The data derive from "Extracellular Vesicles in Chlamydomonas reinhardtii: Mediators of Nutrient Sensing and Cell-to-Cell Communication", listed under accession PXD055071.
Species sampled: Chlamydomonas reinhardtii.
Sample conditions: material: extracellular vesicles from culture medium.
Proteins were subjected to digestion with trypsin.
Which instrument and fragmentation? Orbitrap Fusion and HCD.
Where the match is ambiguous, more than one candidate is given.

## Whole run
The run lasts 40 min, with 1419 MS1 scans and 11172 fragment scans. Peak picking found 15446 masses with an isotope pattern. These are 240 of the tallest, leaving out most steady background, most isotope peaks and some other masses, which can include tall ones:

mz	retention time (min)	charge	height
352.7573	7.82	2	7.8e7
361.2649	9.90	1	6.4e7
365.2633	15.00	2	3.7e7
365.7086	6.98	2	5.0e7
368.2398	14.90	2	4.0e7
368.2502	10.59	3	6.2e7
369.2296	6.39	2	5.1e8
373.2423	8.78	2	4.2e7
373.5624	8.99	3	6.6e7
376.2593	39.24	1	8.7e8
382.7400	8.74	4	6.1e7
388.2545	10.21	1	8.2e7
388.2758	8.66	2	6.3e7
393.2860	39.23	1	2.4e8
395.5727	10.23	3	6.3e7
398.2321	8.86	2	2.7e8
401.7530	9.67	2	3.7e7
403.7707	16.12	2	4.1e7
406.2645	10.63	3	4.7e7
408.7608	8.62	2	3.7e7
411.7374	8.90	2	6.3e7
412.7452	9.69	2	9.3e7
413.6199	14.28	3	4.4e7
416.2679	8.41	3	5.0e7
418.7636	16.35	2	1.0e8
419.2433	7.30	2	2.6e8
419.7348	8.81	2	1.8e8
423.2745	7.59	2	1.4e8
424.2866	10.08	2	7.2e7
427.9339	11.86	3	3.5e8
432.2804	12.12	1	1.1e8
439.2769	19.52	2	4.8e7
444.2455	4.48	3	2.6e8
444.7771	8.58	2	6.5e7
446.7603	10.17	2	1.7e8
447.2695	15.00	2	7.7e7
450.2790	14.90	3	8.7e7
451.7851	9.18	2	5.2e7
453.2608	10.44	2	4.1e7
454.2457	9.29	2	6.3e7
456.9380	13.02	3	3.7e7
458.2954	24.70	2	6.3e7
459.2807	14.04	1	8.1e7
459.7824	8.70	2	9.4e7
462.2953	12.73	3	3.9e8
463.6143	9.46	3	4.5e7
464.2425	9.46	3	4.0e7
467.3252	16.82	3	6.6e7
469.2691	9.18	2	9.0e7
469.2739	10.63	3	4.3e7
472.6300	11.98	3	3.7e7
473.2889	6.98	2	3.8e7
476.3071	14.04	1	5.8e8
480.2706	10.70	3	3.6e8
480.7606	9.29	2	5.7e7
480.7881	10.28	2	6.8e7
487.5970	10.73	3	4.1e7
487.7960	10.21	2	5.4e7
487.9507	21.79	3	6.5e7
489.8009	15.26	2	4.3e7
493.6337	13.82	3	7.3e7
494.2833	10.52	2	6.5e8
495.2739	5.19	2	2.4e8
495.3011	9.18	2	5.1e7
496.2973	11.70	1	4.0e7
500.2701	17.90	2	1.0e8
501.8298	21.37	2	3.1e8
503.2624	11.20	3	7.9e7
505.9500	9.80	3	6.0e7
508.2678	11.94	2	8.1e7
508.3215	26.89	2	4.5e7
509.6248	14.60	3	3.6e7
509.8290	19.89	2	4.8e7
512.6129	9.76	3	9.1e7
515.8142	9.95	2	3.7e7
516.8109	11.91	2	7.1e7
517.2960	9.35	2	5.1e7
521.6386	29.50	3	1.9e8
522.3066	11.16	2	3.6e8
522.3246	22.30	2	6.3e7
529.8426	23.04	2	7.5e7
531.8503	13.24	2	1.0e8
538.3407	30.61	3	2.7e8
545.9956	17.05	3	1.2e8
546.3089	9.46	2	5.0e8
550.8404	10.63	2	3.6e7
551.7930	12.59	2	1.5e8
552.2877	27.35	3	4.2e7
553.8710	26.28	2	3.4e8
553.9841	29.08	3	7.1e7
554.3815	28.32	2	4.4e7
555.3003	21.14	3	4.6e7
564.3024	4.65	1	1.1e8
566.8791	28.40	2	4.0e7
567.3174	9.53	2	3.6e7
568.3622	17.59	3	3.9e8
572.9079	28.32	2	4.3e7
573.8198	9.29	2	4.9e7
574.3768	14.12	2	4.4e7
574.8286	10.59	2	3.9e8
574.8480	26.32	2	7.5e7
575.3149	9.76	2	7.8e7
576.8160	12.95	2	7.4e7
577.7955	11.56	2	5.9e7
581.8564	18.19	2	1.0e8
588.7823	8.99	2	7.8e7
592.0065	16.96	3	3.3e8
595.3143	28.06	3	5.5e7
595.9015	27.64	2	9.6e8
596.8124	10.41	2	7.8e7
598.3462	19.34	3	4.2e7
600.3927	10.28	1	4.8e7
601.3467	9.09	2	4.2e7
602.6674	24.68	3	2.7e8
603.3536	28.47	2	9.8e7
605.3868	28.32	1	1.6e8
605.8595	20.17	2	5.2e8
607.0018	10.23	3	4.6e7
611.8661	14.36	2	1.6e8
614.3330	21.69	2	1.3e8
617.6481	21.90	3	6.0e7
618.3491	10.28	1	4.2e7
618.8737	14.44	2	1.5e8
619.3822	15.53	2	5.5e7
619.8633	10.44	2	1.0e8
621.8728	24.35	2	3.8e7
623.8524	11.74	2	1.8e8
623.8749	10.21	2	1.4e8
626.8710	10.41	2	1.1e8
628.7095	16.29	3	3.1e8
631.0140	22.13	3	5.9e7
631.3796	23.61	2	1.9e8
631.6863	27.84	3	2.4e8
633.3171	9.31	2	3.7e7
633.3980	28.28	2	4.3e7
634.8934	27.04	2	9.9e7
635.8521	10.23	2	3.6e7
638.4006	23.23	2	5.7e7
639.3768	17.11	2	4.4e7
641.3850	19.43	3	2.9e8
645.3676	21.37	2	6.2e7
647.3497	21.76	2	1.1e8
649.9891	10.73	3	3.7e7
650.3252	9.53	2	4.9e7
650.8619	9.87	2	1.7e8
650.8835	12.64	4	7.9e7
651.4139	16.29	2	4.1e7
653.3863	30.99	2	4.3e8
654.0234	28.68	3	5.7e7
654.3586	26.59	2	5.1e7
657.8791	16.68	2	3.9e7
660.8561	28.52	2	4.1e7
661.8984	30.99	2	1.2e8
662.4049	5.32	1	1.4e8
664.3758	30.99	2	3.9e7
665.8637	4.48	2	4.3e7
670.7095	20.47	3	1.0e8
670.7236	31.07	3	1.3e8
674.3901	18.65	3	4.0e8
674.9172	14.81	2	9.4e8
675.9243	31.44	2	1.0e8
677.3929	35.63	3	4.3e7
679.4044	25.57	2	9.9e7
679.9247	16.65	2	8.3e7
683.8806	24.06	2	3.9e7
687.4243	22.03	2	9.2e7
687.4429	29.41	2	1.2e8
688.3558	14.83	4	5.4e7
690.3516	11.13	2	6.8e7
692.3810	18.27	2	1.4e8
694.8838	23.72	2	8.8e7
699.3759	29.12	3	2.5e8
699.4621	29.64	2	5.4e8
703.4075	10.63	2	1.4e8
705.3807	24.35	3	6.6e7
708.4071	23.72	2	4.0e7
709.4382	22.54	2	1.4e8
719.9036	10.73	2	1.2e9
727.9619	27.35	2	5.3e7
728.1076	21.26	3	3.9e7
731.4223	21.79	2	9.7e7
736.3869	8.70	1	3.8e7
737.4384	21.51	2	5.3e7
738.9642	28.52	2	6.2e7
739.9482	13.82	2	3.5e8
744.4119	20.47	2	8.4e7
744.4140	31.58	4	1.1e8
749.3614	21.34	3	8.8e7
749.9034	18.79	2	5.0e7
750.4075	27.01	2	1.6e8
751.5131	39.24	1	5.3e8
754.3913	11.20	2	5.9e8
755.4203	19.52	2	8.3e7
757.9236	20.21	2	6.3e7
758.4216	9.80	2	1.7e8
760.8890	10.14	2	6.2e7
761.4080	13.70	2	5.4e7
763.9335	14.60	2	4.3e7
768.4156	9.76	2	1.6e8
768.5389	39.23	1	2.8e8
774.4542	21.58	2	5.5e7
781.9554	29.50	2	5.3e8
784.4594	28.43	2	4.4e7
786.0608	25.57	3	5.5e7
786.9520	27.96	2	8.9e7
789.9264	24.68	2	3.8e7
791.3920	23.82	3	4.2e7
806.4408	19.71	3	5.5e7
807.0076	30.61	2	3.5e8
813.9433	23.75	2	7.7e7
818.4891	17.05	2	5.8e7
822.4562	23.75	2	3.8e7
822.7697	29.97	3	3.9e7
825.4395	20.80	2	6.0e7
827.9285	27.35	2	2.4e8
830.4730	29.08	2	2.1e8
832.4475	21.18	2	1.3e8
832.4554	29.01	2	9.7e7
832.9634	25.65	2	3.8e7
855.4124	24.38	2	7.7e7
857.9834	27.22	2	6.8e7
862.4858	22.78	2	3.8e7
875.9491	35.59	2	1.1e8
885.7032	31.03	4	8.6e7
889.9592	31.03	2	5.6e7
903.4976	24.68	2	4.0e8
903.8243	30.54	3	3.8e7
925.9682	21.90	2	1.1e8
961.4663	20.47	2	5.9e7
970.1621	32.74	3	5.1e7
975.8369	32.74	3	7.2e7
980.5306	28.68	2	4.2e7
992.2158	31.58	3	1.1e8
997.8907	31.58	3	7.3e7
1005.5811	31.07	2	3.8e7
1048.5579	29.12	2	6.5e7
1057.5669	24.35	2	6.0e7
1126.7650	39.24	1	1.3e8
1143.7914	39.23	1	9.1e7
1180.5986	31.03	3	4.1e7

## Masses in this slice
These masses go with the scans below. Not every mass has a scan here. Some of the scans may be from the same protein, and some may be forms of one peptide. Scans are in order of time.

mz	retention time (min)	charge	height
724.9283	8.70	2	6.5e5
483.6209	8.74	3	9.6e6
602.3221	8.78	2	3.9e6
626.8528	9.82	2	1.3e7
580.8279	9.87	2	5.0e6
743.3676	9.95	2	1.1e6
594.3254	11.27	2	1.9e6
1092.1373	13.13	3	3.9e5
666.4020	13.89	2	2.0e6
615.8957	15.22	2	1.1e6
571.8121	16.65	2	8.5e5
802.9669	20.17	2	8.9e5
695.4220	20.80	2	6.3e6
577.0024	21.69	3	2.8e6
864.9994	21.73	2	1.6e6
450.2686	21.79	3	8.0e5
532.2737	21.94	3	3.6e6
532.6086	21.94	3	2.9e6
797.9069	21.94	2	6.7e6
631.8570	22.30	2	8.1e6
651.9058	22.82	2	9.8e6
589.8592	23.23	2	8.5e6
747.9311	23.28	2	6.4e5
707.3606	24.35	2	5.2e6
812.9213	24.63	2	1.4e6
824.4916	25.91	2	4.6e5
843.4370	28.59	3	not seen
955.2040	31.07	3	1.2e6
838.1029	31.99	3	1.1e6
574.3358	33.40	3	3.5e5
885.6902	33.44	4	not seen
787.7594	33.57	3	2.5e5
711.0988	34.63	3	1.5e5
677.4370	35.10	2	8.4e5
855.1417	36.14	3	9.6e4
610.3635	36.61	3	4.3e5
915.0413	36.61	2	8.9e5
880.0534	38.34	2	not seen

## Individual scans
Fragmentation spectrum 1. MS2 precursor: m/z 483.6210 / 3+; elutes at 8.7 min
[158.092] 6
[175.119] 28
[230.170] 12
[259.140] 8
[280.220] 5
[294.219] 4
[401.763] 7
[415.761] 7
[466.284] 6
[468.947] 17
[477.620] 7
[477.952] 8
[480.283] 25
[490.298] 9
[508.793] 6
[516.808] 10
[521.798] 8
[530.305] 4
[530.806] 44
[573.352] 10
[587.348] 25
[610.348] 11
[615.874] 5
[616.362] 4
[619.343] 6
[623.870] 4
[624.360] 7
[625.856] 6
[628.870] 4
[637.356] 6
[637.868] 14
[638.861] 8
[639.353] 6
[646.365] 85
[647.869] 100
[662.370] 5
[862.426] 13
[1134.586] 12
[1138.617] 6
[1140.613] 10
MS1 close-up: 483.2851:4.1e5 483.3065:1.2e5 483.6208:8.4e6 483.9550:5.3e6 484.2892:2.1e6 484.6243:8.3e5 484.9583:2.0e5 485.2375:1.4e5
Peptide matches:
1. (tmt)-K(tmt)GGEETLTR [high, 99%]
Ions assigned: 158.092 [y1-NH3]; 175.119 [y1]; 230.170 [intact tag]; 259.140 [y2-NH3]; 294.219 [b1^2]; 415.761 [b4^2]; 477.620 [prec-H2O^3]; 477.952 [prec-H2O^3+i]; 480.283 [b5^2]; 490.298 [y4]; 521.798 [b6-H2O^2]; 530.806 [b6^2]; 587.348 [b7^2]; 619.343 [y5]; 628.870 [b8-H2O^2]; 637.868 [b8^2]; 862.426 [y8]

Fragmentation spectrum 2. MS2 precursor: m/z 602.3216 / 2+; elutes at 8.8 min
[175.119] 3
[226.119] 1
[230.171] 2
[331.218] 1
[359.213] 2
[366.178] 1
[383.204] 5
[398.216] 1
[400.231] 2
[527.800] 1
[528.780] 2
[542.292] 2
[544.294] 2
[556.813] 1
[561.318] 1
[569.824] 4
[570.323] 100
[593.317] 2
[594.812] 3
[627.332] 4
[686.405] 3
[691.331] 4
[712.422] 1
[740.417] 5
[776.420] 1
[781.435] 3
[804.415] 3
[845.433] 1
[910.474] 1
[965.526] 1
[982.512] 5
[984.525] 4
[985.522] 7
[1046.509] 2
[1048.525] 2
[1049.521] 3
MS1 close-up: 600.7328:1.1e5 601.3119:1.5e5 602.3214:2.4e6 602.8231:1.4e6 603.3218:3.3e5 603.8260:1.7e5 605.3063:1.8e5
Peptide matches:
1. (tmt)-EGGAM(ox)IPQR [fairly high, 90%]
Ions assigned: 175.119 [y1]; 230.171 [intact tag]; 331.218 [a1]; 359.213 [b1]; 383.204 [y3-NH3]; 400.231 [y3]; 544.294 [b4]; 570.323 [prec-CH4SO^2]; 593.317 [prec-H2O^2]; 627.332 [b5-CH4SO]; 691.331 [b5]; 740.417 [b6-CH4SO]; 776.420 [a6]; 781.435 [y8-CH4SO]; 804.415 [b6]; 845.433 [y8]; 965.526 [b8-CH4SO]

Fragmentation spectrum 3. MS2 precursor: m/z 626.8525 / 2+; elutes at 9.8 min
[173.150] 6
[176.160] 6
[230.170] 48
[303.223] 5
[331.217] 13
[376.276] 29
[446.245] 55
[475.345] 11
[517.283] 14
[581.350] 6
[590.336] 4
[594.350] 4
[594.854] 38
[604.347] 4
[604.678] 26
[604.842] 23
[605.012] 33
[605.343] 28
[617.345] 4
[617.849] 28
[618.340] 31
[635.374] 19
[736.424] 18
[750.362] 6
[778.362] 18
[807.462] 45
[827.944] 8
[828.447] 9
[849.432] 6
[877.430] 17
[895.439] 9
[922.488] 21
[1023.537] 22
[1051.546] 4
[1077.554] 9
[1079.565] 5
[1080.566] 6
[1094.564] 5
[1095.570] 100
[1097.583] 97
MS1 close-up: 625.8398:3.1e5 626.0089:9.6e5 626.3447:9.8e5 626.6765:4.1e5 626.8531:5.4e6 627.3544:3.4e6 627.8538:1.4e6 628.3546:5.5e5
Peptide matches:
1. (tmt)-TDATC(cam)VK(tmt) [high, 99%]
Ions assigned: 230.170 [intact tag]; 303.223 [a1]; 331.217 [b1]; 376.276 [y1]; 446.245 [b2]; 475.345 [y2]; 517.283 [b3]; 617.849 [prec-H2O^2]; 635.374 [y3]; 736.424 [y4]; 750.362 [a5]; 778.362 [b5]; 807.462 [y5]; 849.432 [a6]; 877.430 [b6]; 922.488 [y6]

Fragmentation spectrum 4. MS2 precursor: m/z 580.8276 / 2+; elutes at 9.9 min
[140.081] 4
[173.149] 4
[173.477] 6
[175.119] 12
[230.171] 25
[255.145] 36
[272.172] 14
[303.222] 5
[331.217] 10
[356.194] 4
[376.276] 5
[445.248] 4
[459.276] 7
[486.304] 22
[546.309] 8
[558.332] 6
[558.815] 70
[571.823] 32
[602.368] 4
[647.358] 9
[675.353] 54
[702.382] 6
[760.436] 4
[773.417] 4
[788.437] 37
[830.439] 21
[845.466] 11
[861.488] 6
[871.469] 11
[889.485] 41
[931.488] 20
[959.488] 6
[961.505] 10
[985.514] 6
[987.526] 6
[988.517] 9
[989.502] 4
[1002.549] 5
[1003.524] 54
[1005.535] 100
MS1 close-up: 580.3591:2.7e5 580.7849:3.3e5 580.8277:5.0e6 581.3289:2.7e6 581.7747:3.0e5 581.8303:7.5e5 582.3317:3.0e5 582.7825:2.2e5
Peptide matches:
1. (tmt)-TGASELTPR [high, 99%]
Ions assigned: 175.119 [y1]; 230.171 [intact tag]; 255.145 [y2-NH3]; 272.172 [y2]; 303.222 [a1]; 331.217 [b1]; 356.194 [y3-NH3]; 459.276 [b3]; 486.304 [y4]; 546.309 [b4]; 571.823 [prec-H2O^2]; 647.358 [a5]; 675.353 [b5]; 702.382 [y6]; 760.436 [a6]; 773.417 [y7]; 788.437 [b6]; 830.439 [y8]; 861.488 [a7]; 871.469 [b7-H2O]; 889.485 [b7]

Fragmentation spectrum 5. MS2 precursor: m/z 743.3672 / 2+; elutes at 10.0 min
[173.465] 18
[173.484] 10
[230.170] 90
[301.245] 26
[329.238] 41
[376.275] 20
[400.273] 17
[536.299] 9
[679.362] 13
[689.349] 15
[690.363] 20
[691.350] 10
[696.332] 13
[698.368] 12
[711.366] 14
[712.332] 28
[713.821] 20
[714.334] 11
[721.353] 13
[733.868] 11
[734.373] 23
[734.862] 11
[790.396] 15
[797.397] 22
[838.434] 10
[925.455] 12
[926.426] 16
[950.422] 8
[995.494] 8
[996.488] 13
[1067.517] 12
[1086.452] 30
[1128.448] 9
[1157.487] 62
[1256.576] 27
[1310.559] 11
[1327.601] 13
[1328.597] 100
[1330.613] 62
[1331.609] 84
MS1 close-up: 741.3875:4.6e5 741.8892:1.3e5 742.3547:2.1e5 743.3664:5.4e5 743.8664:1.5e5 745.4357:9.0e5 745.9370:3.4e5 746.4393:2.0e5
Peptide matches:
1. (tmt)-VAC(cam)ETC(cam)C(cam)K(tmt) [high, 99%]
Ions assigned: 230.170 [intact tag]; 301.245 [a1]; 329.238 [b1]; 376.275 [y1]; 400.273 [b2]; 536.299 [y2]; 689.349 [b4]; 696.332 [y3]; 734.862 [prec-NH3^2]; 790.396 [b5]; 797.397 [y4]; 926.426 [y5]; 950.422 [b6]; 1086.452 [y6]; 1157.487 [y7]

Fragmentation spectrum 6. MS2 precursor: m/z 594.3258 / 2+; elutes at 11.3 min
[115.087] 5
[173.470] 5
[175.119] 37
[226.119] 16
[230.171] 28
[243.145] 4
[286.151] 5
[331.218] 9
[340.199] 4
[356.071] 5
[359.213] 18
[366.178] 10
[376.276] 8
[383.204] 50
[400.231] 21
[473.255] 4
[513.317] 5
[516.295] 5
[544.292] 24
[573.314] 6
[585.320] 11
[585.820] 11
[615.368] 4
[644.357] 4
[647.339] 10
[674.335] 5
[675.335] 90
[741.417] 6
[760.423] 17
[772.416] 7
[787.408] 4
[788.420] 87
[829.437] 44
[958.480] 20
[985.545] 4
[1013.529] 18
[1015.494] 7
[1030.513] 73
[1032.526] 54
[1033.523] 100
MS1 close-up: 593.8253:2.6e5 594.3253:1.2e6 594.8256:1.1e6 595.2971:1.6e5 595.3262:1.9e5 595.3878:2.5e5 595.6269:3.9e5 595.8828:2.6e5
Against scan 2, the neutral mass is about 15.99 Da lighter. Recurring here: that scan's b1, b4, y1 and y3. Moved by the same mass: scan 2's b5 to 675.335, b6 to 788.420, y8 to 829.437.
Peptide matches:
1. (tmt)-EGGAMIPQR [high, 99%]
Ions assigned: 175.119 [y1]; 226.119 [PQ internal]; 230.171 [intact tag]; 286.151 [y2-NH3]; 331.218 [a1]; 359.213 [b1]; 383.204 [y3-NH3]; 400.231 [y3]; 473.255 [b3]; 513.317 [y4]; 516.295 [a4]; 544.292 [b4]; 585.320 [prec-H2O^2]; 585.820 [prec-H2O^2+i]; 644.357 [y5]; 647.339 [a5]; 675.335 [b5]; 760.423 [a6]; 772.416 [y7]; 788.420 [b6]; 829.437 [y8]; 1013.529 [b8]

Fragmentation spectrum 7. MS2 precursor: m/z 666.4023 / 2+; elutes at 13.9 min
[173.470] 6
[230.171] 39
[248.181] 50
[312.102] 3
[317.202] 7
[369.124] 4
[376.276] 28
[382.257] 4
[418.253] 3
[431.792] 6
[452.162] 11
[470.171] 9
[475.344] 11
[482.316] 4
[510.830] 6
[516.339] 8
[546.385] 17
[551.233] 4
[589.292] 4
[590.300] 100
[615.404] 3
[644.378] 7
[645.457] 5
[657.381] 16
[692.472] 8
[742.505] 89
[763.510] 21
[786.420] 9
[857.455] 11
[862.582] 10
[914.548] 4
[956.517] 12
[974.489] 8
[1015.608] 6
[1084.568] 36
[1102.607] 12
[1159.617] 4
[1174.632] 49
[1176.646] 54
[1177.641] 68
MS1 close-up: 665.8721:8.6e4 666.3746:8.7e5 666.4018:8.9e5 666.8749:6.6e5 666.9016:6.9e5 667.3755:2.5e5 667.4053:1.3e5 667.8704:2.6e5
Peptide matches:
1. (tmt)-STGDPVAVK(tmt) [high, 99%]
Ions assigned: 230.171 [intact tag]; 317.202 [b1]; 376.276 [y1]; 418.253 [b2]; 475.344 [y2]; 546.385 [y3]; 590.300 [b4]; 645.457 [y4]; 742.505 [y5]; 786.420 [b6]; 857.455 [b7]; 914.548 [y7]; 956.517 [b8]; 1015.608 [y8]

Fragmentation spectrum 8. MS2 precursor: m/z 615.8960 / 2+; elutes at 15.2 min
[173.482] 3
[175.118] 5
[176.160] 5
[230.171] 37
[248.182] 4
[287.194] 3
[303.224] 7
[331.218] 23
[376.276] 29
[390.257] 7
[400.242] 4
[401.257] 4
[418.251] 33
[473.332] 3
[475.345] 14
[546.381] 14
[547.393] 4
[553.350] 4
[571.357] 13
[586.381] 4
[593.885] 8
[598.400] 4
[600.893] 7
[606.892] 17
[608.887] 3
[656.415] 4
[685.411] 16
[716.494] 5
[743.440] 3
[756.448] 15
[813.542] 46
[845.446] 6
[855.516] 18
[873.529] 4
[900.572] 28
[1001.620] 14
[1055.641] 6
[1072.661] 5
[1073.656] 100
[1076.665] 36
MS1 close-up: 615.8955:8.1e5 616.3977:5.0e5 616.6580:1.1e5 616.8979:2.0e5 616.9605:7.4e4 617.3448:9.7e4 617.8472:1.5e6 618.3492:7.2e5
Peptide matches:
1. (tmt)-TSPVAAVK(tmt) [fairly high, 90%]
Ions assigned: 230.171 [intact tag]; 303.224 [a1]; 331.218 [b1]; 376.276 [y1]; 390.257 [a2]; 400.242 [b2-H2O]; 418.251 [b2]; 475.345 [y2]; 546.381 [y3]; 606.892 [prec-H2O^2]; 685.411 [b5]; 716.494 [y5]; 756.448 [b6]; 813.542 [y6]; 855.516 [b7]; 900.572 [y7]

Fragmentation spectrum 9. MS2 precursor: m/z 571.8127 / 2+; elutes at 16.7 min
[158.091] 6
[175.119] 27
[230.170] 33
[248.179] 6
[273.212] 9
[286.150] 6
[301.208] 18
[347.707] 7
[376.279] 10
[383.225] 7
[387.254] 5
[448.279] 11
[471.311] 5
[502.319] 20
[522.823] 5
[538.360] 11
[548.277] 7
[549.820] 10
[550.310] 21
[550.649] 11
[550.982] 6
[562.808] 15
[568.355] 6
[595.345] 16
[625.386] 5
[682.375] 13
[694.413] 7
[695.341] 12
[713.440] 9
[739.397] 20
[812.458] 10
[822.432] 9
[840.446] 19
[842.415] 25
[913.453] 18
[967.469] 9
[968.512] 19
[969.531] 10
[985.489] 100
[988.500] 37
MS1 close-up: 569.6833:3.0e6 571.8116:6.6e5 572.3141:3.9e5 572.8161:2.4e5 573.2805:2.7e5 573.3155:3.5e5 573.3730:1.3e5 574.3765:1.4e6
Peptide matches:
1. (tmt)-AFFSGTQR [high, 99%]
Ions assigned: 158.091 [y1-NH3]; 175.119 [y1]; 230.170 [intact tag]; 273.212 [a1]; 286.150 [y2-NH3]; 301.208 [b1]; 448.279 [b2]; 548.277 [y5]; 562.808 [prec-H2O^2]; 595.345 [b3]; 682.375 [b4]; 695.341 [y6]; 739.397 [b5]; 822.432 [b6-H2O]; 840.446 [b6]; 842.415 [y7]; 968.512 [b7]

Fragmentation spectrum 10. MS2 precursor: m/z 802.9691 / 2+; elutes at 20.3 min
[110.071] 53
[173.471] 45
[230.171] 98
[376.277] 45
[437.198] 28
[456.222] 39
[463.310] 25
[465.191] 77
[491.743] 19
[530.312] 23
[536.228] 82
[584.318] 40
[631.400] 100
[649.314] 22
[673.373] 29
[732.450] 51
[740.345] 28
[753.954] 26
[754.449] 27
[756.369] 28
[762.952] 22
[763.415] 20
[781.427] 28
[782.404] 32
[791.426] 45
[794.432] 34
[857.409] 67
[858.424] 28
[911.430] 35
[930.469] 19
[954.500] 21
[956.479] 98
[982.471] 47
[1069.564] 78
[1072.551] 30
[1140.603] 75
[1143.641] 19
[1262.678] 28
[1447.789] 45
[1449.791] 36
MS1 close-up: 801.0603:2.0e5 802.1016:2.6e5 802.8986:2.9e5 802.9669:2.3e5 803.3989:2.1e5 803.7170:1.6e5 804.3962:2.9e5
Peptide matches:
1. (tmt)-LSAGDQELVSK(tmt) [fairly high, 90%]
Ions assigned: 230.171 [intact tag]; 376.277 [y1]; 463.310 [y2]; 673.373 [b5]; 930.469 [b7]; 1262.678 [y10]

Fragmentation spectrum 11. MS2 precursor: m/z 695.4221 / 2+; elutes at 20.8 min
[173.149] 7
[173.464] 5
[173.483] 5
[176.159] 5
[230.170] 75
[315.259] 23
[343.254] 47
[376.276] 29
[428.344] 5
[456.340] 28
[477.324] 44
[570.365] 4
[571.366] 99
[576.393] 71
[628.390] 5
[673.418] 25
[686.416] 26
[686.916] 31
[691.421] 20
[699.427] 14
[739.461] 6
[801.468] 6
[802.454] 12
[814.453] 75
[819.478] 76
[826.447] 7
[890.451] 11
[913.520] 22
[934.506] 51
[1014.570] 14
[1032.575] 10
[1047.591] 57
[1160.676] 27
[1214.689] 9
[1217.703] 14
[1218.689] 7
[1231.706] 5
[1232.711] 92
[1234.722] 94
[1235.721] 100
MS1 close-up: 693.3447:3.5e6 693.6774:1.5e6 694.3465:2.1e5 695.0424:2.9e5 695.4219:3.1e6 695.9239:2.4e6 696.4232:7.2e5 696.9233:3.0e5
Peptide matches:
1. (tmt)-LLDQDVTK(tmt) [high, 99%]
Ions assigned: 230.170 [intact tag]; 315.259 [a1]; 343.254 [b1]; 376.276 [y1]; 428.344 [a2]; 456.340 [b2]; 477.324 [y2]; 571.366 [b3]; 576.393 [y3]; 686.416 [prec-H2O^2]; 686.916 [prec-NH3^2]; 691.421 [y4]; 699.427 [b4]; 801.468 [y5-H2O]; 802.454 [y5-NH3]; 814.453 [b5]; 819.478 [y5]; 913.520 [b6]; 934.506 [y6]; 1014.570 [b7]; 1047.591 [y7]

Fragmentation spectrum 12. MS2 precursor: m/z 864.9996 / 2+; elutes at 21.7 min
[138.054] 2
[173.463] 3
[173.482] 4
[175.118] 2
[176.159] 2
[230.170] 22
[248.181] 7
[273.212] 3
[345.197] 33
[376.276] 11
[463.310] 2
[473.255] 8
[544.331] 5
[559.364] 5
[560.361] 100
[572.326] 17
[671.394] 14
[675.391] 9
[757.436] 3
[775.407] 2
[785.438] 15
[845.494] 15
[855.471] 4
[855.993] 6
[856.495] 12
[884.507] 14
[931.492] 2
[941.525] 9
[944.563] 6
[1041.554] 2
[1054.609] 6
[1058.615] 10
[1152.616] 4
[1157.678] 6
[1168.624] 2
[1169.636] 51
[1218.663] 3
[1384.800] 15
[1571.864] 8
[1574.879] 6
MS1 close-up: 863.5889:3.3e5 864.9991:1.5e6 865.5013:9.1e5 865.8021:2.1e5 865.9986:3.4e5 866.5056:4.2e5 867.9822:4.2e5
Peptide matches:
1. (tmt)-N(deam)GAVVNVGIDPSK(tmt) [high, 99%]
Ions assigned: 230.170 [intact tag]; 345.197 [b1]; 376.276 [y1]; 463.310 [y2]; 473.255 [b3]; 544.331 [a4]; 560.361 [y3]; 572.326 [b4]; 671.394 [b5]; 675.391 [y4]; 757.436 [a6]; 785.438 [b6]; 845.494 [y6]; 855.993 [prec-H2O^2]; 856.495 [prec-NH3^2]; 884.507 [b7]; 941.525 [b8]; 944.563 [y7]; 1054.609 [b9]; 1058.615 [y8]; 1152.616 [b10-NH3]; 1157.678 [y9]; 1169.636 [b10]; 1384.800 [y12]

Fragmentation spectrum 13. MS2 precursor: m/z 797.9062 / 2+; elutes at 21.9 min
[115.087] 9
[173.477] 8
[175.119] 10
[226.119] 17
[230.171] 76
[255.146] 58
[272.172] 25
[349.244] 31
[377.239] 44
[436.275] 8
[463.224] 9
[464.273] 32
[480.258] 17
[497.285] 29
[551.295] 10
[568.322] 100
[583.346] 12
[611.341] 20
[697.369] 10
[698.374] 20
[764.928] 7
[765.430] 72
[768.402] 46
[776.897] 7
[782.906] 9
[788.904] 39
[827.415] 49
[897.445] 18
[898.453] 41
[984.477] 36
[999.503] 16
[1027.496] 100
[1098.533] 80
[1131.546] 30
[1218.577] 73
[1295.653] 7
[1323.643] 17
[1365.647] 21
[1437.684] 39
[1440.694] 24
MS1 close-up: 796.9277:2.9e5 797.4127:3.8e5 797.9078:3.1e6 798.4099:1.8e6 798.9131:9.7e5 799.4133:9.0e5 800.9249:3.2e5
Peptide matches:
1. (tmt)-FSFSEAEAPQPR [high, 99%]
Ions assigned: 175.119 [y1]; 226.119 [PQ internal]; 230.171 [intact tag]; 255.146 [y2-NH3]; 272.172 [y2]; 349.244 [a1]; 377.239 [b1]; 436.275 [a2]; 464.273 [b2]; 480.258 [y4-NH3]; 497.285 [y4]; 551.295 [y5-NH3]; 568.322 [y5]; 583.346 [a3]; 611.341 [b3]; 697.369 [y6]; 698.374 [b4]; 768.402 [y7]; 788.904 [prec-H2O^2]; 827.415 [b5]; 897.445 [y8]; 898.453 [b6]; 984.477 [y9]; 999.503 [a7]; 1027.496 [b7]; 1098.533 [b8]; 1131.546 [y10]; 1218.577 [y11]; 1295.653 [a10]; 1323.643 [b10]

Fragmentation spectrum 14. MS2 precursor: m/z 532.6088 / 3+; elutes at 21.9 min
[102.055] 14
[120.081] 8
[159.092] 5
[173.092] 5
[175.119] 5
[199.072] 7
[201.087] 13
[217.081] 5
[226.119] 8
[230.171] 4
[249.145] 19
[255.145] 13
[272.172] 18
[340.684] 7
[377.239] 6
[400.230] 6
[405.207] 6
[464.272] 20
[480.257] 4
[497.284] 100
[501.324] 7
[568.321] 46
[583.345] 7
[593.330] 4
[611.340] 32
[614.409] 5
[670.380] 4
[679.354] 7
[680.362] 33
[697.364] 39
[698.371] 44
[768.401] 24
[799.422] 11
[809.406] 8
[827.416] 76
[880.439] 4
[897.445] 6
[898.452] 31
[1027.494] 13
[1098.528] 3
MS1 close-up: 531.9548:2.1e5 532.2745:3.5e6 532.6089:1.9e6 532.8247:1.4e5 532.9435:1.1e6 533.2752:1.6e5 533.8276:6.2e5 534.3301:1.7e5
Peptide matches:
1. (tmt)-FSFSEAEAPQPR via the M+1 peak [high, 99%]
Ions assigned: 102.055 [imm E]; 120.081 [imm F]; 173.092 [EA-CO internal]; 175.119 [y1]; 199.072 [SE-H2O internal]; 201.087 [EA internal]; 217.081 [SE internal]; 226.119 [PQ internal]; 230.171 [intact tag]; 249.145 [y4^2]; 255.145 [y2-NH3]; 272.172 [y2]; 377.239 [b1]; 400.230 [y3]; 464.272 [b2]; 480.257 [y4-NH3]; 497.284 [y4]; 568.321 [y5]; 583.345 [a3]; 593.330 [b3-H2O]; 611.340 [b3]; 670.380 [a4]; 679.354 [y6-H2O]; 680.362 [b4-H2O]; 697.364 [y6]; 698.371 [b4]; 768.401 [y7]; 799.422 [a5]; 809.406 [b5-H2O]; 827.416 [b5]; 880.439 [b6-H2O]; 897.445 [y8]; 898.452 [b6]; 1027.494 [b7]; 1098.528 [b8]

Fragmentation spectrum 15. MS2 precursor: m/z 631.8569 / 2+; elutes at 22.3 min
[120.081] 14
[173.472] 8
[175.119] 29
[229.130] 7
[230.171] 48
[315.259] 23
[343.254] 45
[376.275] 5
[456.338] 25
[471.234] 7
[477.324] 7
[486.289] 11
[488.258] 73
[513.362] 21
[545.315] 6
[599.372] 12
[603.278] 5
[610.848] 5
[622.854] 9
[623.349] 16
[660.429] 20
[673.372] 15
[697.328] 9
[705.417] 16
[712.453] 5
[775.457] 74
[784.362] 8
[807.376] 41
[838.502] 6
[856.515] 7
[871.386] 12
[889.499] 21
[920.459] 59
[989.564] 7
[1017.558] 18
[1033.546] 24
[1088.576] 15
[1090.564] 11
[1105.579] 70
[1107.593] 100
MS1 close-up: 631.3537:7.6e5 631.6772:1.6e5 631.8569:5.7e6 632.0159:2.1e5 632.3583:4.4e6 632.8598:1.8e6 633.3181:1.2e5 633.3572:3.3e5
Peptide matches:
1. (tmt)-LLGFDNQAR [high, 99%]
Ions assigned: 120.081 [imm F]; 175.119 [y1]; 229.130 [y2-NH3]; 230.171 [intact tag]; 315.259 [a1]; 343.254 [b1]; 456.338 [b2]; 471.234 [y4-NH3]; 488.258 [y4]; 513.362 [b3]; 622.854 [prec-H2O^2]; 623.349 [prec-NH3^2]; 660.429 [b4]; 775.457 [b5]; 807.376 [y7]; 889.499 [b6]; 920.459 [y8]; 989.564 [a7]; 1017.558 [b7]

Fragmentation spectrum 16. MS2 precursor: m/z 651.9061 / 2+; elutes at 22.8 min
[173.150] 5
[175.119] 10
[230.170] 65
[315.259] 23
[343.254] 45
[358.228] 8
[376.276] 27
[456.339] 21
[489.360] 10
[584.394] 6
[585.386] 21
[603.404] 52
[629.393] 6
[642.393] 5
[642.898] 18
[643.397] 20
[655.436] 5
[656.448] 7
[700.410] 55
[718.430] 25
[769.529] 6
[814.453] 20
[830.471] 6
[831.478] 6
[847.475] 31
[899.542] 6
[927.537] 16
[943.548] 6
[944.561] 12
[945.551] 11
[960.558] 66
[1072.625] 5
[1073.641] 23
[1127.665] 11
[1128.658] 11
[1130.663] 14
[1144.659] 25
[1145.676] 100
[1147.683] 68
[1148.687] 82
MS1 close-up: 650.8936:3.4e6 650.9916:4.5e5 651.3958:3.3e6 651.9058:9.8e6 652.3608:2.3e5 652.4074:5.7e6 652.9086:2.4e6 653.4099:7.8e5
Peptide matches:
1. (tmt)-ILEDNLK(tmt) [high, 99%]
Ions assigned: 230.170 [intact tag]; 315.259 [a1]; 343.254 [b1]; 376.276 [y1]; 456.339 [b2]; 489.360 [y2]; 585.386 [b3]; 603.404 [y3]; 642.898 [prec-H2O^2]; 643.397 [prec-NH3^2]; 700.410 [b4]; 718.430 [y4]; 814.453 [b5]; 847.475 [y5]; 899.542 [a6]; 927.537 [b6]; 960.558 [y6]

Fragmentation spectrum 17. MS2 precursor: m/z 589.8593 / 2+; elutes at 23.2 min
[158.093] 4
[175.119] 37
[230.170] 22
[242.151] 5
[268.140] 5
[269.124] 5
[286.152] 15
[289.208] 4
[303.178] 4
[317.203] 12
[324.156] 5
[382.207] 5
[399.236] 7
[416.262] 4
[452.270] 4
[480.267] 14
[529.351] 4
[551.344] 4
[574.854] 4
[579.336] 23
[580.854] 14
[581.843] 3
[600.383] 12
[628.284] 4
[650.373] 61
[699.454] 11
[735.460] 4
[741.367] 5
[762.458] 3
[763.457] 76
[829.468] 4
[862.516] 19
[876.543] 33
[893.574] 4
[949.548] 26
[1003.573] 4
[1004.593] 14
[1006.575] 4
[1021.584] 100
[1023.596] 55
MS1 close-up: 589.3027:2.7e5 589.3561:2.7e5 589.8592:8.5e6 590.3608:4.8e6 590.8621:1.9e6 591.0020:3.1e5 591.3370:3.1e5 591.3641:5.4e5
Peptide matches:
1. (tmt)-SYVALLQR [high, 99%]
Ions assigned: 158.093 [y1-NH3]; 175.119 [y1]; 230.170 [intact tag]; 242.151 [LQ internal]; 286.152 [y2-NH3]; 289.208 [a1]; 303.178 [y2]; 317.203 [b1]; 399.236 [y3-NH3]; 416.262 [y3]; 452.270 [a2]; 480.267 [b2]; 529.351 [y4]; 551.344 [a3]; 579.336 [b3]; 580.854 [prec-H2O^2]; 600.383 [y5]; 650.373 [b4]; 699.454 [y6]; 735.460 [a5]; 763.457 [b5]; 862.516 [y7]; 876.543 [b6]; 1004.593 [b7]

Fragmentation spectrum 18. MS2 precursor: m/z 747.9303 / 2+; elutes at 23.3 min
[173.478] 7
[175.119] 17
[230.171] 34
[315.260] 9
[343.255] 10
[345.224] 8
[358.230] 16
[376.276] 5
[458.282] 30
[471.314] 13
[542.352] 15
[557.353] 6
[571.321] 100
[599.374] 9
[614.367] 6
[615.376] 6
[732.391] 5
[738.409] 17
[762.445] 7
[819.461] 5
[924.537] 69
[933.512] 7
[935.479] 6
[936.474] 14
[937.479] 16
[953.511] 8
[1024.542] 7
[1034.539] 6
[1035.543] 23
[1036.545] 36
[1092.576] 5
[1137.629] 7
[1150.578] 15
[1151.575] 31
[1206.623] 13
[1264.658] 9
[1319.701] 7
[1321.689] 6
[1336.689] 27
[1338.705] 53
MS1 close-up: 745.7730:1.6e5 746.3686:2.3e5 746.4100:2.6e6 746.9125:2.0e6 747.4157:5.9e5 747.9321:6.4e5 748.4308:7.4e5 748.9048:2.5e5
Peptide matches:
1. (tmt)-QLAGPLDPELGR [high, 99%]
Ions assigned: 175.119 [y1]; 230.171 [intact tag]; 345.224 [y3]; 358.230 [b1]; 471.314 [b2]; 542.352 [b3]; 571.321 [y5]; 599.374 [b4]; 924.537 [b7]; 936.474 [y9-NH3]; 937.479 [y9-NH3+i]; 953.511 [y9]; 1024.542 [y10]; 1137.629 [y11]

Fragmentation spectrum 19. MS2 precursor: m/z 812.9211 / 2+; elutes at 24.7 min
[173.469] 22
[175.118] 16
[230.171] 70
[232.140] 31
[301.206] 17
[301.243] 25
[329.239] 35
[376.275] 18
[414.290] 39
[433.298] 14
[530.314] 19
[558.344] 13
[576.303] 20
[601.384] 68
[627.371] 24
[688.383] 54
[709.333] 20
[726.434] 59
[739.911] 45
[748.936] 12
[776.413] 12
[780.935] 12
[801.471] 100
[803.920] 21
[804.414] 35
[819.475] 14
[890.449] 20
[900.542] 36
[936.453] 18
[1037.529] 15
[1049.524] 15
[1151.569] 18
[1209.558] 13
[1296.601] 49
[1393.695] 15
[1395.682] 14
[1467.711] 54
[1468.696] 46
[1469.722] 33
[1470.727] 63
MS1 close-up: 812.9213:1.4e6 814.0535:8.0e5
Peptide matches:
1. (tmt)-VSC(cam)LSNFNLEGR [high, 99%]
Ions assigned: 175.118 [y1]; 230.171 [intact tag]; 232.140 [y2]; 301.243 [a1]; 329.239 [b1]; 576.303 [b3]; 776.413 [b5]; 803.920 [prec-H2O^2]; 804.414 [prec-NH3^2]; 890.449 [b6]; 936.453 [y8]; 1037.529 [b7]; 1049.524 [y9]; 1151.569 [b8]; 1209.558 [y10]; 1296.601 [y11]; 1393.695 [b10]

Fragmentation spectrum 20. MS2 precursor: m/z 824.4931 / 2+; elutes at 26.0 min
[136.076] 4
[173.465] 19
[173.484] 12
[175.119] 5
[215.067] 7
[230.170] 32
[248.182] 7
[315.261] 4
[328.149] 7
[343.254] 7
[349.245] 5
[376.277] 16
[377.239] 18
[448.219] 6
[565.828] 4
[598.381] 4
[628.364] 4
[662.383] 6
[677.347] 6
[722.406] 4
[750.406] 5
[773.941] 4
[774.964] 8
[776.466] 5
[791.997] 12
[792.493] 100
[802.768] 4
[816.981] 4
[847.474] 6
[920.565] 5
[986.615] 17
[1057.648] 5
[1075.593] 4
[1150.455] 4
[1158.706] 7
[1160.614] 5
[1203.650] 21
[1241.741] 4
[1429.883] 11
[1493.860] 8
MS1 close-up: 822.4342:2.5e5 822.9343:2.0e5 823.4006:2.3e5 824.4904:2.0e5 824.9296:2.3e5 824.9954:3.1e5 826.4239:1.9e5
Peptide matches:
1. (tmt)-LM(ox)TAPLSAELK(tmt) [fairly high, 85%]
Ions assigned: 230.170 [intact tag]; 315.261 [a1]; 343.254 [b1]; 376.277 [y1]; 598.381 [b4-CH4SO]; 662.383 [b4]; 776.466 [y5]; 792.493 [prec-CH4SO^2]; 986.615 [y7]; 1057.648 [y8]; 1158.706 [y9]; 1241.741 [y10-CH4SO]

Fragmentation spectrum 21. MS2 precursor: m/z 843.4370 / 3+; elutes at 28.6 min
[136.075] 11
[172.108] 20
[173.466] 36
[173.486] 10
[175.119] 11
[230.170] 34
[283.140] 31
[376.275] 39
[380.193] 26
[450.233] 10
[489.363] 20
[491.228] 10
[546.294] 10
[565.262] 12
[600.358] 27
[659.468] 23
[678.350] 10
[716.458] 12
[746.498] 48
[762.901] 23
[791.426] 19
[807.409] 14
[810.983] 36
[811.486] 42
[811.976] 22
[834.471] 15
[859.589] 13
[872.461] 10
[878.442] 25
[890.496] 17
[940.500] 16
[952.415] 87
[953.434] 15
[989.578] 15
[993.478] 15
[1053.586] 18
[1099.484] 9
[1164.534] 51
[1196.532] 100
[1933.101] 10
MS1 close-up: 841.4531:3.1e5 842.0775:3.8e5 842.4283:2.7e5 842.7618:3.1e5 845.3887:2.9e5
Peptide matches:
1. (tmt)-GC(cam)VFNAN(deam)GNPSM(ox)SSISGLIK(tmt) [fairly high, 90%]
Ions assigned: 230.170 [intact tag]; 376.275 [y1]; 489.363 [y2]; 546.294 [b3]; 659.468 [y4]; 746.498 [y5]; 807.409 [b5]; 859.589 [y6]; 878.442 [b6]; 993.478 [b7]; 1164.534 [b9]

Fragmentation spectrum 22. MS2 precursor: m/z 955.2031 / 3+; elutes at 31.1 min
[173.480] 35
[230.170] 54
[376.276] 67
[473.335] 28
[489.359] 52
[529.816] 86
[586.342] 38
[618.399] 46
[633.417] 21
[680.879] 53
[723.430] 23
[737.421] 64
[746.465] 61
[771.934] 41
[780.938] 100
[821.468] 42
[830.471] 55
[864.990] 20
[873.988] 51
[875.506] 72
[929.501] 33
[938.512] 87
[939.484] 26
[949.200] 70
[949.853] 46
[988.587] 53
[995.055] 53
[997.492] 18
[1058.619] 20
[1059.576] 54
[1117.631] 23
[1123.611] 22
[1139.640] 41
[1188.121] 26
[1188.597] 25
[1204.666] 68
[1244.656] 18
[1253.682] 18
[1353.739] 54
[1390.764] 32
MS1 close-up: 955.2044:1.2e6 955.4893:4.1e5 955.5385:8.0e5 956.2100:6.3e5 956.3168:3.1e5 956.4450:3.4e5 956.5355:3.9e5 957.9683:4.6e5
Peptide matches:
1. (tmt)-QIDK(tmt)DGSGTISVSELEQELK(tmt) [high, 99%]
Ions assigned: 230.170 [intact tag]; 376.276 [y1]; 489.359 [y2]; 529.816 [b5^2]; 586.342 [b3]; 618.399 [y3]; 680.879 [b9^2]; 737.421 [b10^2]; 746.465 [y4]; 771.934 [b11-H2O^2]; 780.938 [b11^2]; 821.468 [b12-H2O^2]; 830.471 [b12^2]; 864.990 [b13-H2O^2]; 873.988 [b13^2]; 875.506 [y5]; 929.501 [b14-H2O^2]; 938.512 [b14^2]; 949.200 [prec-H2O^3]; 988.587 [y6]; 995.055 [b15^2]; 1058.619 [b5]; 1059.576 [b16^2]; 1117.631 [y7]; 1123.611 [b17^2]; 1139.640 [y17^2]; 1188.121 [b18^2]; 1204.666 [y8]; 1244.656 [b19^2]; 1253.682 [y19^2]; 1390.764 [y10]

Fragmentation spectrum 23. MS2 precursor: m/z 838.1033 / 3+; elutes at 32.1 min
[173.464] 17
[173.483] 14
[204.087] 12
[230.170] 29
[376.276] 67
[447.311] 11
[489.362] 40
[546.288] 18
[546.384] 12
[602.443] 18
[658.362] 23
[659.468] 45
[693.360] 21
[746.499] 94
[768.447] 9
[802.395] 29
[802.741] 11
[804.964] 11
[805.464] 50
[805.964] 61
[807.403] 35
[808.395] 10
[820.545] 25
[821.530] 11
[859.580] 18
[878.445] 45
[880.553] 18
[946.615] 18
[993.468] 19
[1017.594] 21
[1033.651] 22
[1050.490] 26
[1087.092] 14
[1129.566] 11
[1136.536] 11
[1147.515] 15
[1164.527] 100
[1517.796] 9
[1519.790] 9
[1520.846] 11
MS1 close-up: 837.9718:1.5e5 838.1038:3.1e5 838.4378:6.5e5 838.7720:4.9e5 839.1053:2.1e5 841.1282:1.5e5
Relative to scan 21, the neutral mass is about 16.00 Da lighter. Shared peaks include scan 21's b6, b7, b9, y1, y2, y4, y5 and y6.
Peptide matches:
1. (tmt)-GC(cam)VFNAN(deam)GNPSMSSISGLIK(tmt) [high, 99%]
Ions assigned: 230.170 [intact tag]; 376.276 [y1]; 489.362 [y2]; 546.288 [b3]; 602.443 [y3]; 659.468 [y4]; 693.360 [b4]; 746.499 [y5]; 807.403 [b5]; 859.580 [y6]; 878.445 [b6]; 946.615 [y7]; 993.468 [b7]; 1033.651 [y8]; 1050.490 [b8]; 1136.536 [a9]; 1147.515 [b9-NH3]; 1164.527 [b9]

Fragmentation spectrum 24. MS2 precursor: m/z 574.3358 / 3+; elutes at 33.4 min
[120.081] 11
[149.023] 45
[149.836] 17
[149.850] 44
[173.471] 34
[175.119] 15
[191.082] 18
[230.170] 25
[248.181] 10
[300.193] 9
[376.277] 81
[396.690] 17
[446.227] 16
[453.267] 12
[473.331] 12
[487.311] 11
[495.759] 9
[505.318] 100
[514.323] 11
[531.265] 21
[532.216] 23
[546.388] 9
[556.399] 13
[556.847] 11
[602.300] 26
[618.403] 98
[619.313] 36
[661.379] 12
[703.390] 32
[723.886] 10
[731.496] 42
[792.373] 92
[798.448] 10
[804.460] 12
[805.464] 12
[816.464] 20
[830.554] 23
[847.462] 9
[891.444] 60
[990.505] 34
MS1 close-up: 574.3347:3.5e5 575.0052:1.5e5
Peptide matches:
1. (tmt)-GDEAW(kyn)VVLLEK(tmt) [fairly high, 90%]
Ions assigned: 230.170 [intact tag]; 376.277 [y1]; 487.311 [y2-H2O]; 505.318 [y2]; 531.265 [b3]; 602.300 [b4]; 618.403 [y3]; 731.496 [y4]; 792.373 [b5]; 830.554 [y5]; 891.444 [b6]; 990.505 [b7]

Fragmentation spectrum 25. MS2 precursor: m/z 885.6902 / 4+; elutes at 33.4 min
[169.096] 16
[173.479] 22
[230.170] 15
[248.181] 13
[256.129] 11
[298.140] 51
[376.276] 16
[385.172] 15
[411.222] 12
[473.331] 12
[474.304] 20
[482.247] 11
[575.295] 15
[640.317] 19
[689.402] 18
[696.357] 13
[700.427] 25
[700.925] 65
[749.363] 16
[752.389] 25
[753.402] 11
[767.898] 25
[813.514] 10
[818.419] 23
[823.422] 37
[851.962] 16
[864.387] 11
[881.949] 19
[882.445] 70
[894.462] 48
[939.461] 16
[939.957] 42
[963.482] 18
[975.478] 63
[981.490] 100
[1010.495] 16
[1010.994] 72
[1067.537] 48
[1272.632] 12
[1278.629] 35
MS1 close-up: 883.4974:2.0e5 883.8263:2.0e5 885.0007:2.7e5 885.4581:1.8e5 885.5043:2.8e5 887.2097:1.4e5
Peptide matches: unassigned

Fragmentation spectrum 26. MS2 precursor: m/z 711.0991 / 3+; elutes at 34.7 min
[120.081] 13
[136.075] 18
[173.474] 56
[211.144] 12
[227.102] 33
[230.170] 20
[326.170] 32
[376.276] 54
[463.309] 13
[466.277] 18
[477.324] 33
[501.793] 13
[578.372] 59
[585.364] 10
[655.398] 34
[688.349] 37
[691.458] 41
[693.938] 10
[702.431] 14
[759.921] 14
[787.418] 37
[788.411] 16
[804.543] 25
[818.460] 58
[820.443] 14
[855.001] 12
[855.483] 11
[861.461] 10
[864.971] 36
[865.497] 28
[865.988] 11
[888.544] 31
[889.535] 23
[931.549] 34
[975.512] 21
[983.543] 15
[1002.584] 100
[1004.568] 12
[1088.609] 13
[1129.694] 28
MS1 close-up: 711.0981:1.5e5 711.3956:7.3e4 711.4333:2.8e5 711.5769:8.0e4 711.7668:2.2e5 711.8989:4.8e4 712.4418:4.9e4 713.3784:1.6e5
Peptide matches:
1. (tmt)-VGTPAYLAPEVILTTK(tmt) [high, 99%]
Ions assigned: 136.075 [imm Y]; 227.102 [PE internal]; 230.170 [intact tag]; 326.170 [PEV internal]; 376.276 [y1]; 477.324 [y2]; 578.372 [y3]; 655.398 [b5]; 691.458 [y4]; 804.543 [y5]; 818.460 [b6]; 931.549 [b7]; 1002.584 [b8]; 1129.694 [y8]

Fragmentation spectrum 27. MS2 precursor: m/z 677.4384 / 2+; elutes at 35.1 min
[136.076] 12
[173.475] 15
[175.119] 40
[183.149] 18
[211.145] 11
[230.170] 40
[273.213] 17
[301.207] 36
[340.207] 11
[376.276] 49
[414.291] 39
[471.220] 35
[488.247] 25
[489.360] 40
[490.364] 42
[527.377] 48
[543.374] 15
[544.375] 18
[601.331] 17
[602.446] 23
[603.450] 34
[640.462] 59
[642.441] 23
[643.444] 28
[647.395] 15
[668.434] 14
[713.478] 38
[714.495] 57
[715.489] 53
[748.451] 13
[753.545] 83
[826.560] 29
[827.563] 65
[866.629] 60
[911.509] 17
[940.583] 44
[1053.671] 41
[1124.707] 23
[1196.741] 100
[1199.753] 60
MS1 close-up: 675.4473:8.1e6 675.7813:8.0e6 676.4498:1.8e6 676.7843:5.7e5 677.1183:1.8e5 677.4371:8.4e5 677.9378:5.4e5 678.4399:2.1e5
Peptide matches:
1. (tmt)-ALLLLLPSER [high, 99%]
Ions assigned: 175.119 [y1]; 230.170 [intact tag]; 273.213 [a1]; 301.207 [b1]; 414.291 [b2]; 471.220 [y4-NH3]; 488.247 [y4]; 527.377 [b3]; 601.331 [y5]; 640.462 [b4]; 668.434 [prec-H2O^2]; 753.545 [b5]; 866.629 [b6]; 940.583 [y8]; 1053.671 [y9]

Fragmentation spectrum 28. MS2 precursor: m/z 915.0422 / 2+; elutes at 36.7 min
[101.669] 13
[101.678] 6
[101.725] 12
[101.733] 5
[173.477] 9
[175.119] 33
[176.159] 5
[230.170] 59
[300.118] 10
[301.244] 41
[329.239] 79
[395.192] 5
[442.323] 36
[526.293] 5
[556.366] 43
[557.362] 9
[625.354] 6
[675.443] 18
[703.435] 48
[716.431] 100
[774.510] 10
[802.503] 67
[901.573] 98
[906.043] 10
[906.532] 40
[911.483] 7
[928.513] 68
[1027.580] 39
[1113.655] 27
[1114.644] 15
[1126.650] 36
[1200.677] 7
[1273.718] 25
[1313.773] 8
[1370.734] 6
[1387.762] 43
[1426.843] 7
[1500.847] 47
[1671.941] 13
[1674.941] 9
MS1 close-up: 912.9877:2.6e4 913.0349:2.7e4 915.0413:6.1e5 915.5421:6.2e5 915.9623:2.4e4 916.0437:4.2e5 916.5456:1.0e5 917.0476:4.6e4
Peptide matches:
1. (tmt)-VLNFVVPDSLLVER [high, 99%]
Ions assigned: 175.119 [y1]; 230.170 [intact tag]; 300.118 [PDS internal]; 301.244 [a1]; 329.239 [b1]; 442.323 [b2]; 556.366 [b3]; 625.354 [PDSLLV internal]; 675.443 [a4]; 703.435 [b4]; 716.431 [y6]; 774.510 [a5]; 802.503 [b5]; 901.573 [b6]; 906.043 [prec-H2O^2]; 906.532 [prec-NH3^2]; 911.483 [y8-NH3]; 928.513 [y8]; 1027.580 [y9]; 1113.655 [b8]; 1126.650 [y10]; 1200.677 [b9]; 1273.718 [y11]; 1313.773 [b10]; 1370.734 [y12-NH3]; 1387.762 [y12]; 1426.843 [b11]; 1500.847 [y13]

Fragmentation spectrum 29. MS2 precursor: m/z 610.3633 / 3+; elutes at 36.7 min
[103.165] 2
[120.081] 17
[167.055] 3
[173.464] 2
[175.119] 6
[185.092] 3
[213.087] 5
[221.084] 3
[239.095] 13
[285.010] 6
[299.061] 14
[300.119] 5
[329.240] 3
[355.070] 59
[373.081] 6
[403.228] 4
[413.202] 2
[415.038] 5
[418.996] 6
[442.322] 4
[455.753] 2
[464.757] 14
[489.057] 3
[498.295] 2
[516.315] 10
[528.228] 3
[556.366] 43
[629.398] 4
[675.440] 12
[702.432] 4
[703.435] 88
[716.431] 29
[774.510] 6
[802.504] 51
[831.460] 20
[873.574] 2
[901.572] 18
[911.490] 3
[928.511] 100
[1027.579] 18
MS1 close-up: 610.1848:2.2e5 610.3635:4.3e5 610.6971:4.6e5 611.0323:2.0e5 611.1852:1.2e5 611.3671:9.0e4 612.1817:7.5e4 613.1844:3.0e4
Same neutral mass as scan 28, in a different charge state and at about the same time. Recurring here: that scan's b3, b4, b5, b6, y1, y6, y8 and y9.
Peptide matches:
1. (tmt)-VLNFVVPDSLLVER [high, 99%]
Ions assigned: 120.081 [imm F]; 175.119 [y1]; 185.092 [PD-CO internal]; 213.087 [PD internal]; 300.119 [PDS internal]; 329.240 [b1]; 403.228 [y3]; 413.202 [PDSL internal]; 442.322 [b2]; 455.753 [y8-H2O^2]; 464.757 [y8^2]; 516.315 [y4]; 556.366 [b3]; 629.398 [y5]; 675.440 [a4]; 703.435 [b4]; 716.431 [y6]; 774.510 [a5]; 802.504 [b5]; 831.460 [y7]; 873.574 [a6]; 901.572 [b6]; 911.490 [y8-NH3]; 928.511 [y8]; 1027.579 [y9]

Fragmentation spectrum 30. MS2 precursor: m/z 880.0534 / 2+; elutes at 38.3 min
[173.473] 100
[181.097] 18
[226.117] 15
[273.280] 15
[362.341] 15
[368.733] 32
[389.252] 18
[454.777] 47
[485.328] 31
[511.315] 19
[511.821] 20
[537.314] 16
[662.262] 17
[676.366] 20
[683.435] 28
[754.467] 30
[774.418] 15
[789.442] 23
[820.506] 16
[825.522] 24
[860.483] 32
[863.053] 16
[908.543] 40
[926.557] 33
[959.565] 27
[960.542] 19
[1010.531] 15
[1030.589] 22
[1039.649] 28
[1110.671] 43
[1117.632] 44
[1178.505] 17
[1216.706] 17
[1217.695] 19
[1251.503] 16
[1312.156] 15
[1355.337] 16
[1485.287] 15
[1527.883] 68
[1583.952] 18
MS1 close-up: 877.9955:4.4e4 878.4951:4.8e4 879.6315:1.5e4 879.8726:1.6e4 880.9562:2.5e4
Peptide matches: none found

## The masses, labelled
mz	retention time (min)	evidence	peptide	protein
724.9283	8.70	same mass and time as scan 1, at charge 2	(tmt)-K(tmt)GGEETLTR	Uncharacterized protein (A0A2K3DFI2)
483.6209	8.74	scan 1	(tmt)-K(tmt)GGEETLTR	Uncharacterized protein (A0A2K3DFI2)
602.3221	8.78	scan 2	(tmt)-EGGAM(ox)IPQR	METM
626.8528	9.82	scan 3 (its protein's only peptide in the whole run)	(tmt)-TDATC(cam)VK(tmt)	YHYH domain-containing protein (A0A2K3DA91) (rests on one peptide)
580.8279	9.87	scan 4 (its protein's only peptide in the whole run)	(tmt)-TGASELTPR	Uncharacterized protein (A0A2K3DII5) (rests on one peptide)
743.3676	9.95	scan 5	(tmt)-VAC(cam)ETC(cam)C(cam)K(tmt)	METM
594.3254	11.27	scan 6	(tmt)-EGGAMIPQR	METM
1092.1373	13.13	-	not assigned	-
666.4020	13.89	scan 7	(tmt)-STGDPVAVK(tmt)	CrCDPK1
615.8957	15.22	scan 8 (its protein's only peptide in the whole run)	(tmt)-TSPVAAVK(tmt)	Uncharacterized protein (A0A2K3CN34) (rests on one peptide)
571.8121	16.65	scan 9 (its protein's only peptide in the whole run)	(tmt)-AFFSGTQR	Glucosidase II subunit alpha (A0A2K3DYA8) (rests on one peptide)
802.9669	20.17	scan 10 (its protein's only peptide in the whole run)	(tmt)-LSAGDQELVSK(tmt)	Asa1 (rests on one peptide)
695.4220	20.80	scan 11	(tmt)-LLDQDVTK(tmt)	CrCDPK1
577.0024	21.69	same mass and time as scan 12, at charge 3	(tmt)-N(deam)GAVVNVGIDPSK(tmt)	Uncharacterized protein (A8HMG7)
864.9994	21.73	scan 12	(tmt)-N(deam)GAVVNVGIDPSK(tmt)	Uncharacterized protein (A8HMG7)
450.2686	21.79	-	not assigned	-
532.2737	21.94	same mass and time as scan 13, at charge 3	(tmt)-FSFSEAEAPQPR	UDP-3-O-acyl-N-acetylglucosamine deacetylase (A0A2K3CSZ9)
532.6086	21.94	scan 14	(tmt)-FSFSEAEAPQPR via the M+1 peak	UDP-3-O-acyl-N-acetylglucosamine deacetylase (A0A2K3CSZ9)
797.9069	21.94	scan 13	(tmt)-FSFSEAEAPQPR	UDP-3-O-acyl-N-acetylglucosamine deacetylase (A0A2K3CSZ9)
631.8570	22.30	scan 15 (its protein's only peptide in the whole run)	(tmt)-LLGFDNQAR	Uncharacterized protein (A0A2K3DFE4) (rests on one peptide)
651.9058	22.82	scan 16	(tmt)-ILEDNLK(tmt)	Uncharacterized protein (A0A2K3DFI2)
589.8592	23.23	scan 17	(tmt)-SYVALLQR	UDP-3-O-acyl-N-acetylglucosamine deacetylase (A0A2K3CSZ9)
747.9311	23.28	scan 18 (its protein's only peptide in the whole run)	(tmt)-QLAGPLDPELGR	Nucleoside diphosphate kinase (A8JGW5) (rests on one peptide)
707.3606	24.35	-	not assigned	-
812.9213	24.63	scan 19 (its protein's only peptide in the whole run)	(tmt)-VSC(cam)LSNFNLEGR	Serine/threonine-protein phosphatase 2A 55 kDa regulatory subunit B (A8JCR1) (rests on one peptide)
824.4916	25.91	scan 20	(tmt)-LM(ox)TAPLSAELK(tmt)	Uncharacterized protein (A8HMG7)
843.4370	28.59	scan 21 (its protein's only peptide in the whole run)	(tmt)-GC(cam)VFNAN(deam)GNPSM(ox)SSISGLIK(tmt)	YHYH domain-containing protein (A0A2K3DA91) (rests on one peptide)
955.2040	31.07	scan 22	(tmt)-QIDK(tmt)DGSGTISVSELEQELK(tmt)	CrCDPK1
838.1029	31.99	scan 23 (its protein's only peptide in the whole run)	(tmt)-GC(cam)VFNAN(deam)GNPSMSSISGLIK(tmt)	YHYH domain-containing protein (A0A2K3DA91) (rests on one peptide)
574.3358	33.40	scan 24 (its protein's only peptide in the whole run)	(tmt)-GDEAW(kyn)VVLLEK(tmt)	Calpain catalytic domain-containing protein (A0A2K3E334) (rests on one peptide)
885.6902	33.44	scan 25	not assigned	-
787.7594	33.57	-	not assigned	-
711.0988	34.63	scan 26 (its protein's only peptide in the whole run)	(tmt)-VGTPAYLAPEVILTTK(tmt)	Sac3 (rests on one peptide)
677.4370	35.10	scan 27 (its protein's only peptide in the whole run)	(tmt)-ALLLLLPSER	ATP-dependent RNA helicase (A0A2K3DW12) (rests on one peptide)
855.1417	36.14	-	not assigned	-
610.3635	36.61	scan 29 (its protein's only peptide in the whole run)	(tmt)-VLNFVVPDSLLVER	adenylate kinase (A0A2K3D5Q3) (rests on one peptide)
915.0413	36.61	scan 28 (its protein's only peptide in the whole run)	(tmt)-VLNFVVPDSLLVER	adenylate kinase (A0A2K3D5Q3) (rests on one peptide)
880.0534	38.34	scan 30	not assigned	-

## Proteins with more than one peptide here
- Scans 1 and 16: 2 peptides of Uncharacterized protein (CHLRE_09g409350v5, A0A2K3DFI2). These scans cover residues 9-17 and 169-175 of its 618 residues.
- Scans 2, 5 and 6: 2 peptides of S-adenosylmethionine synthase (METM, A8HYU5). These scans cover residues 43-50 and 182-190 of its 390 residues.
- Scans 3, 21 and 23: 2 peptides of YHYH domain-containing protein (CHLRE_10g437000v5, A0A2K3DA91). These scans cover residues 232-258 of its 380 residues.
- Scans 7, 11 and 22: 3 peptides of Calcium-dependent protein kinase (CrCDPK1, A8IHF4). These scans cover residues 48-56, 265-272 and 411-430 of its 484 residues.
- Scans 12 and 20: 2 peptides of Uncharacterized protein (CHLRE_01g040000v5, A8HMG7). These scans cover residues 29-39 and 90-102 of its 145 residues.
- Scans 13, 14 and 17: 2 peptides of UDP-3-O-acyl-N-acetylglucosamine deacetylase (CHLRE_16g653350v5, A0A2K3CSZ9). These scans cover residues 213-220 and 229-240 of its 609 residues.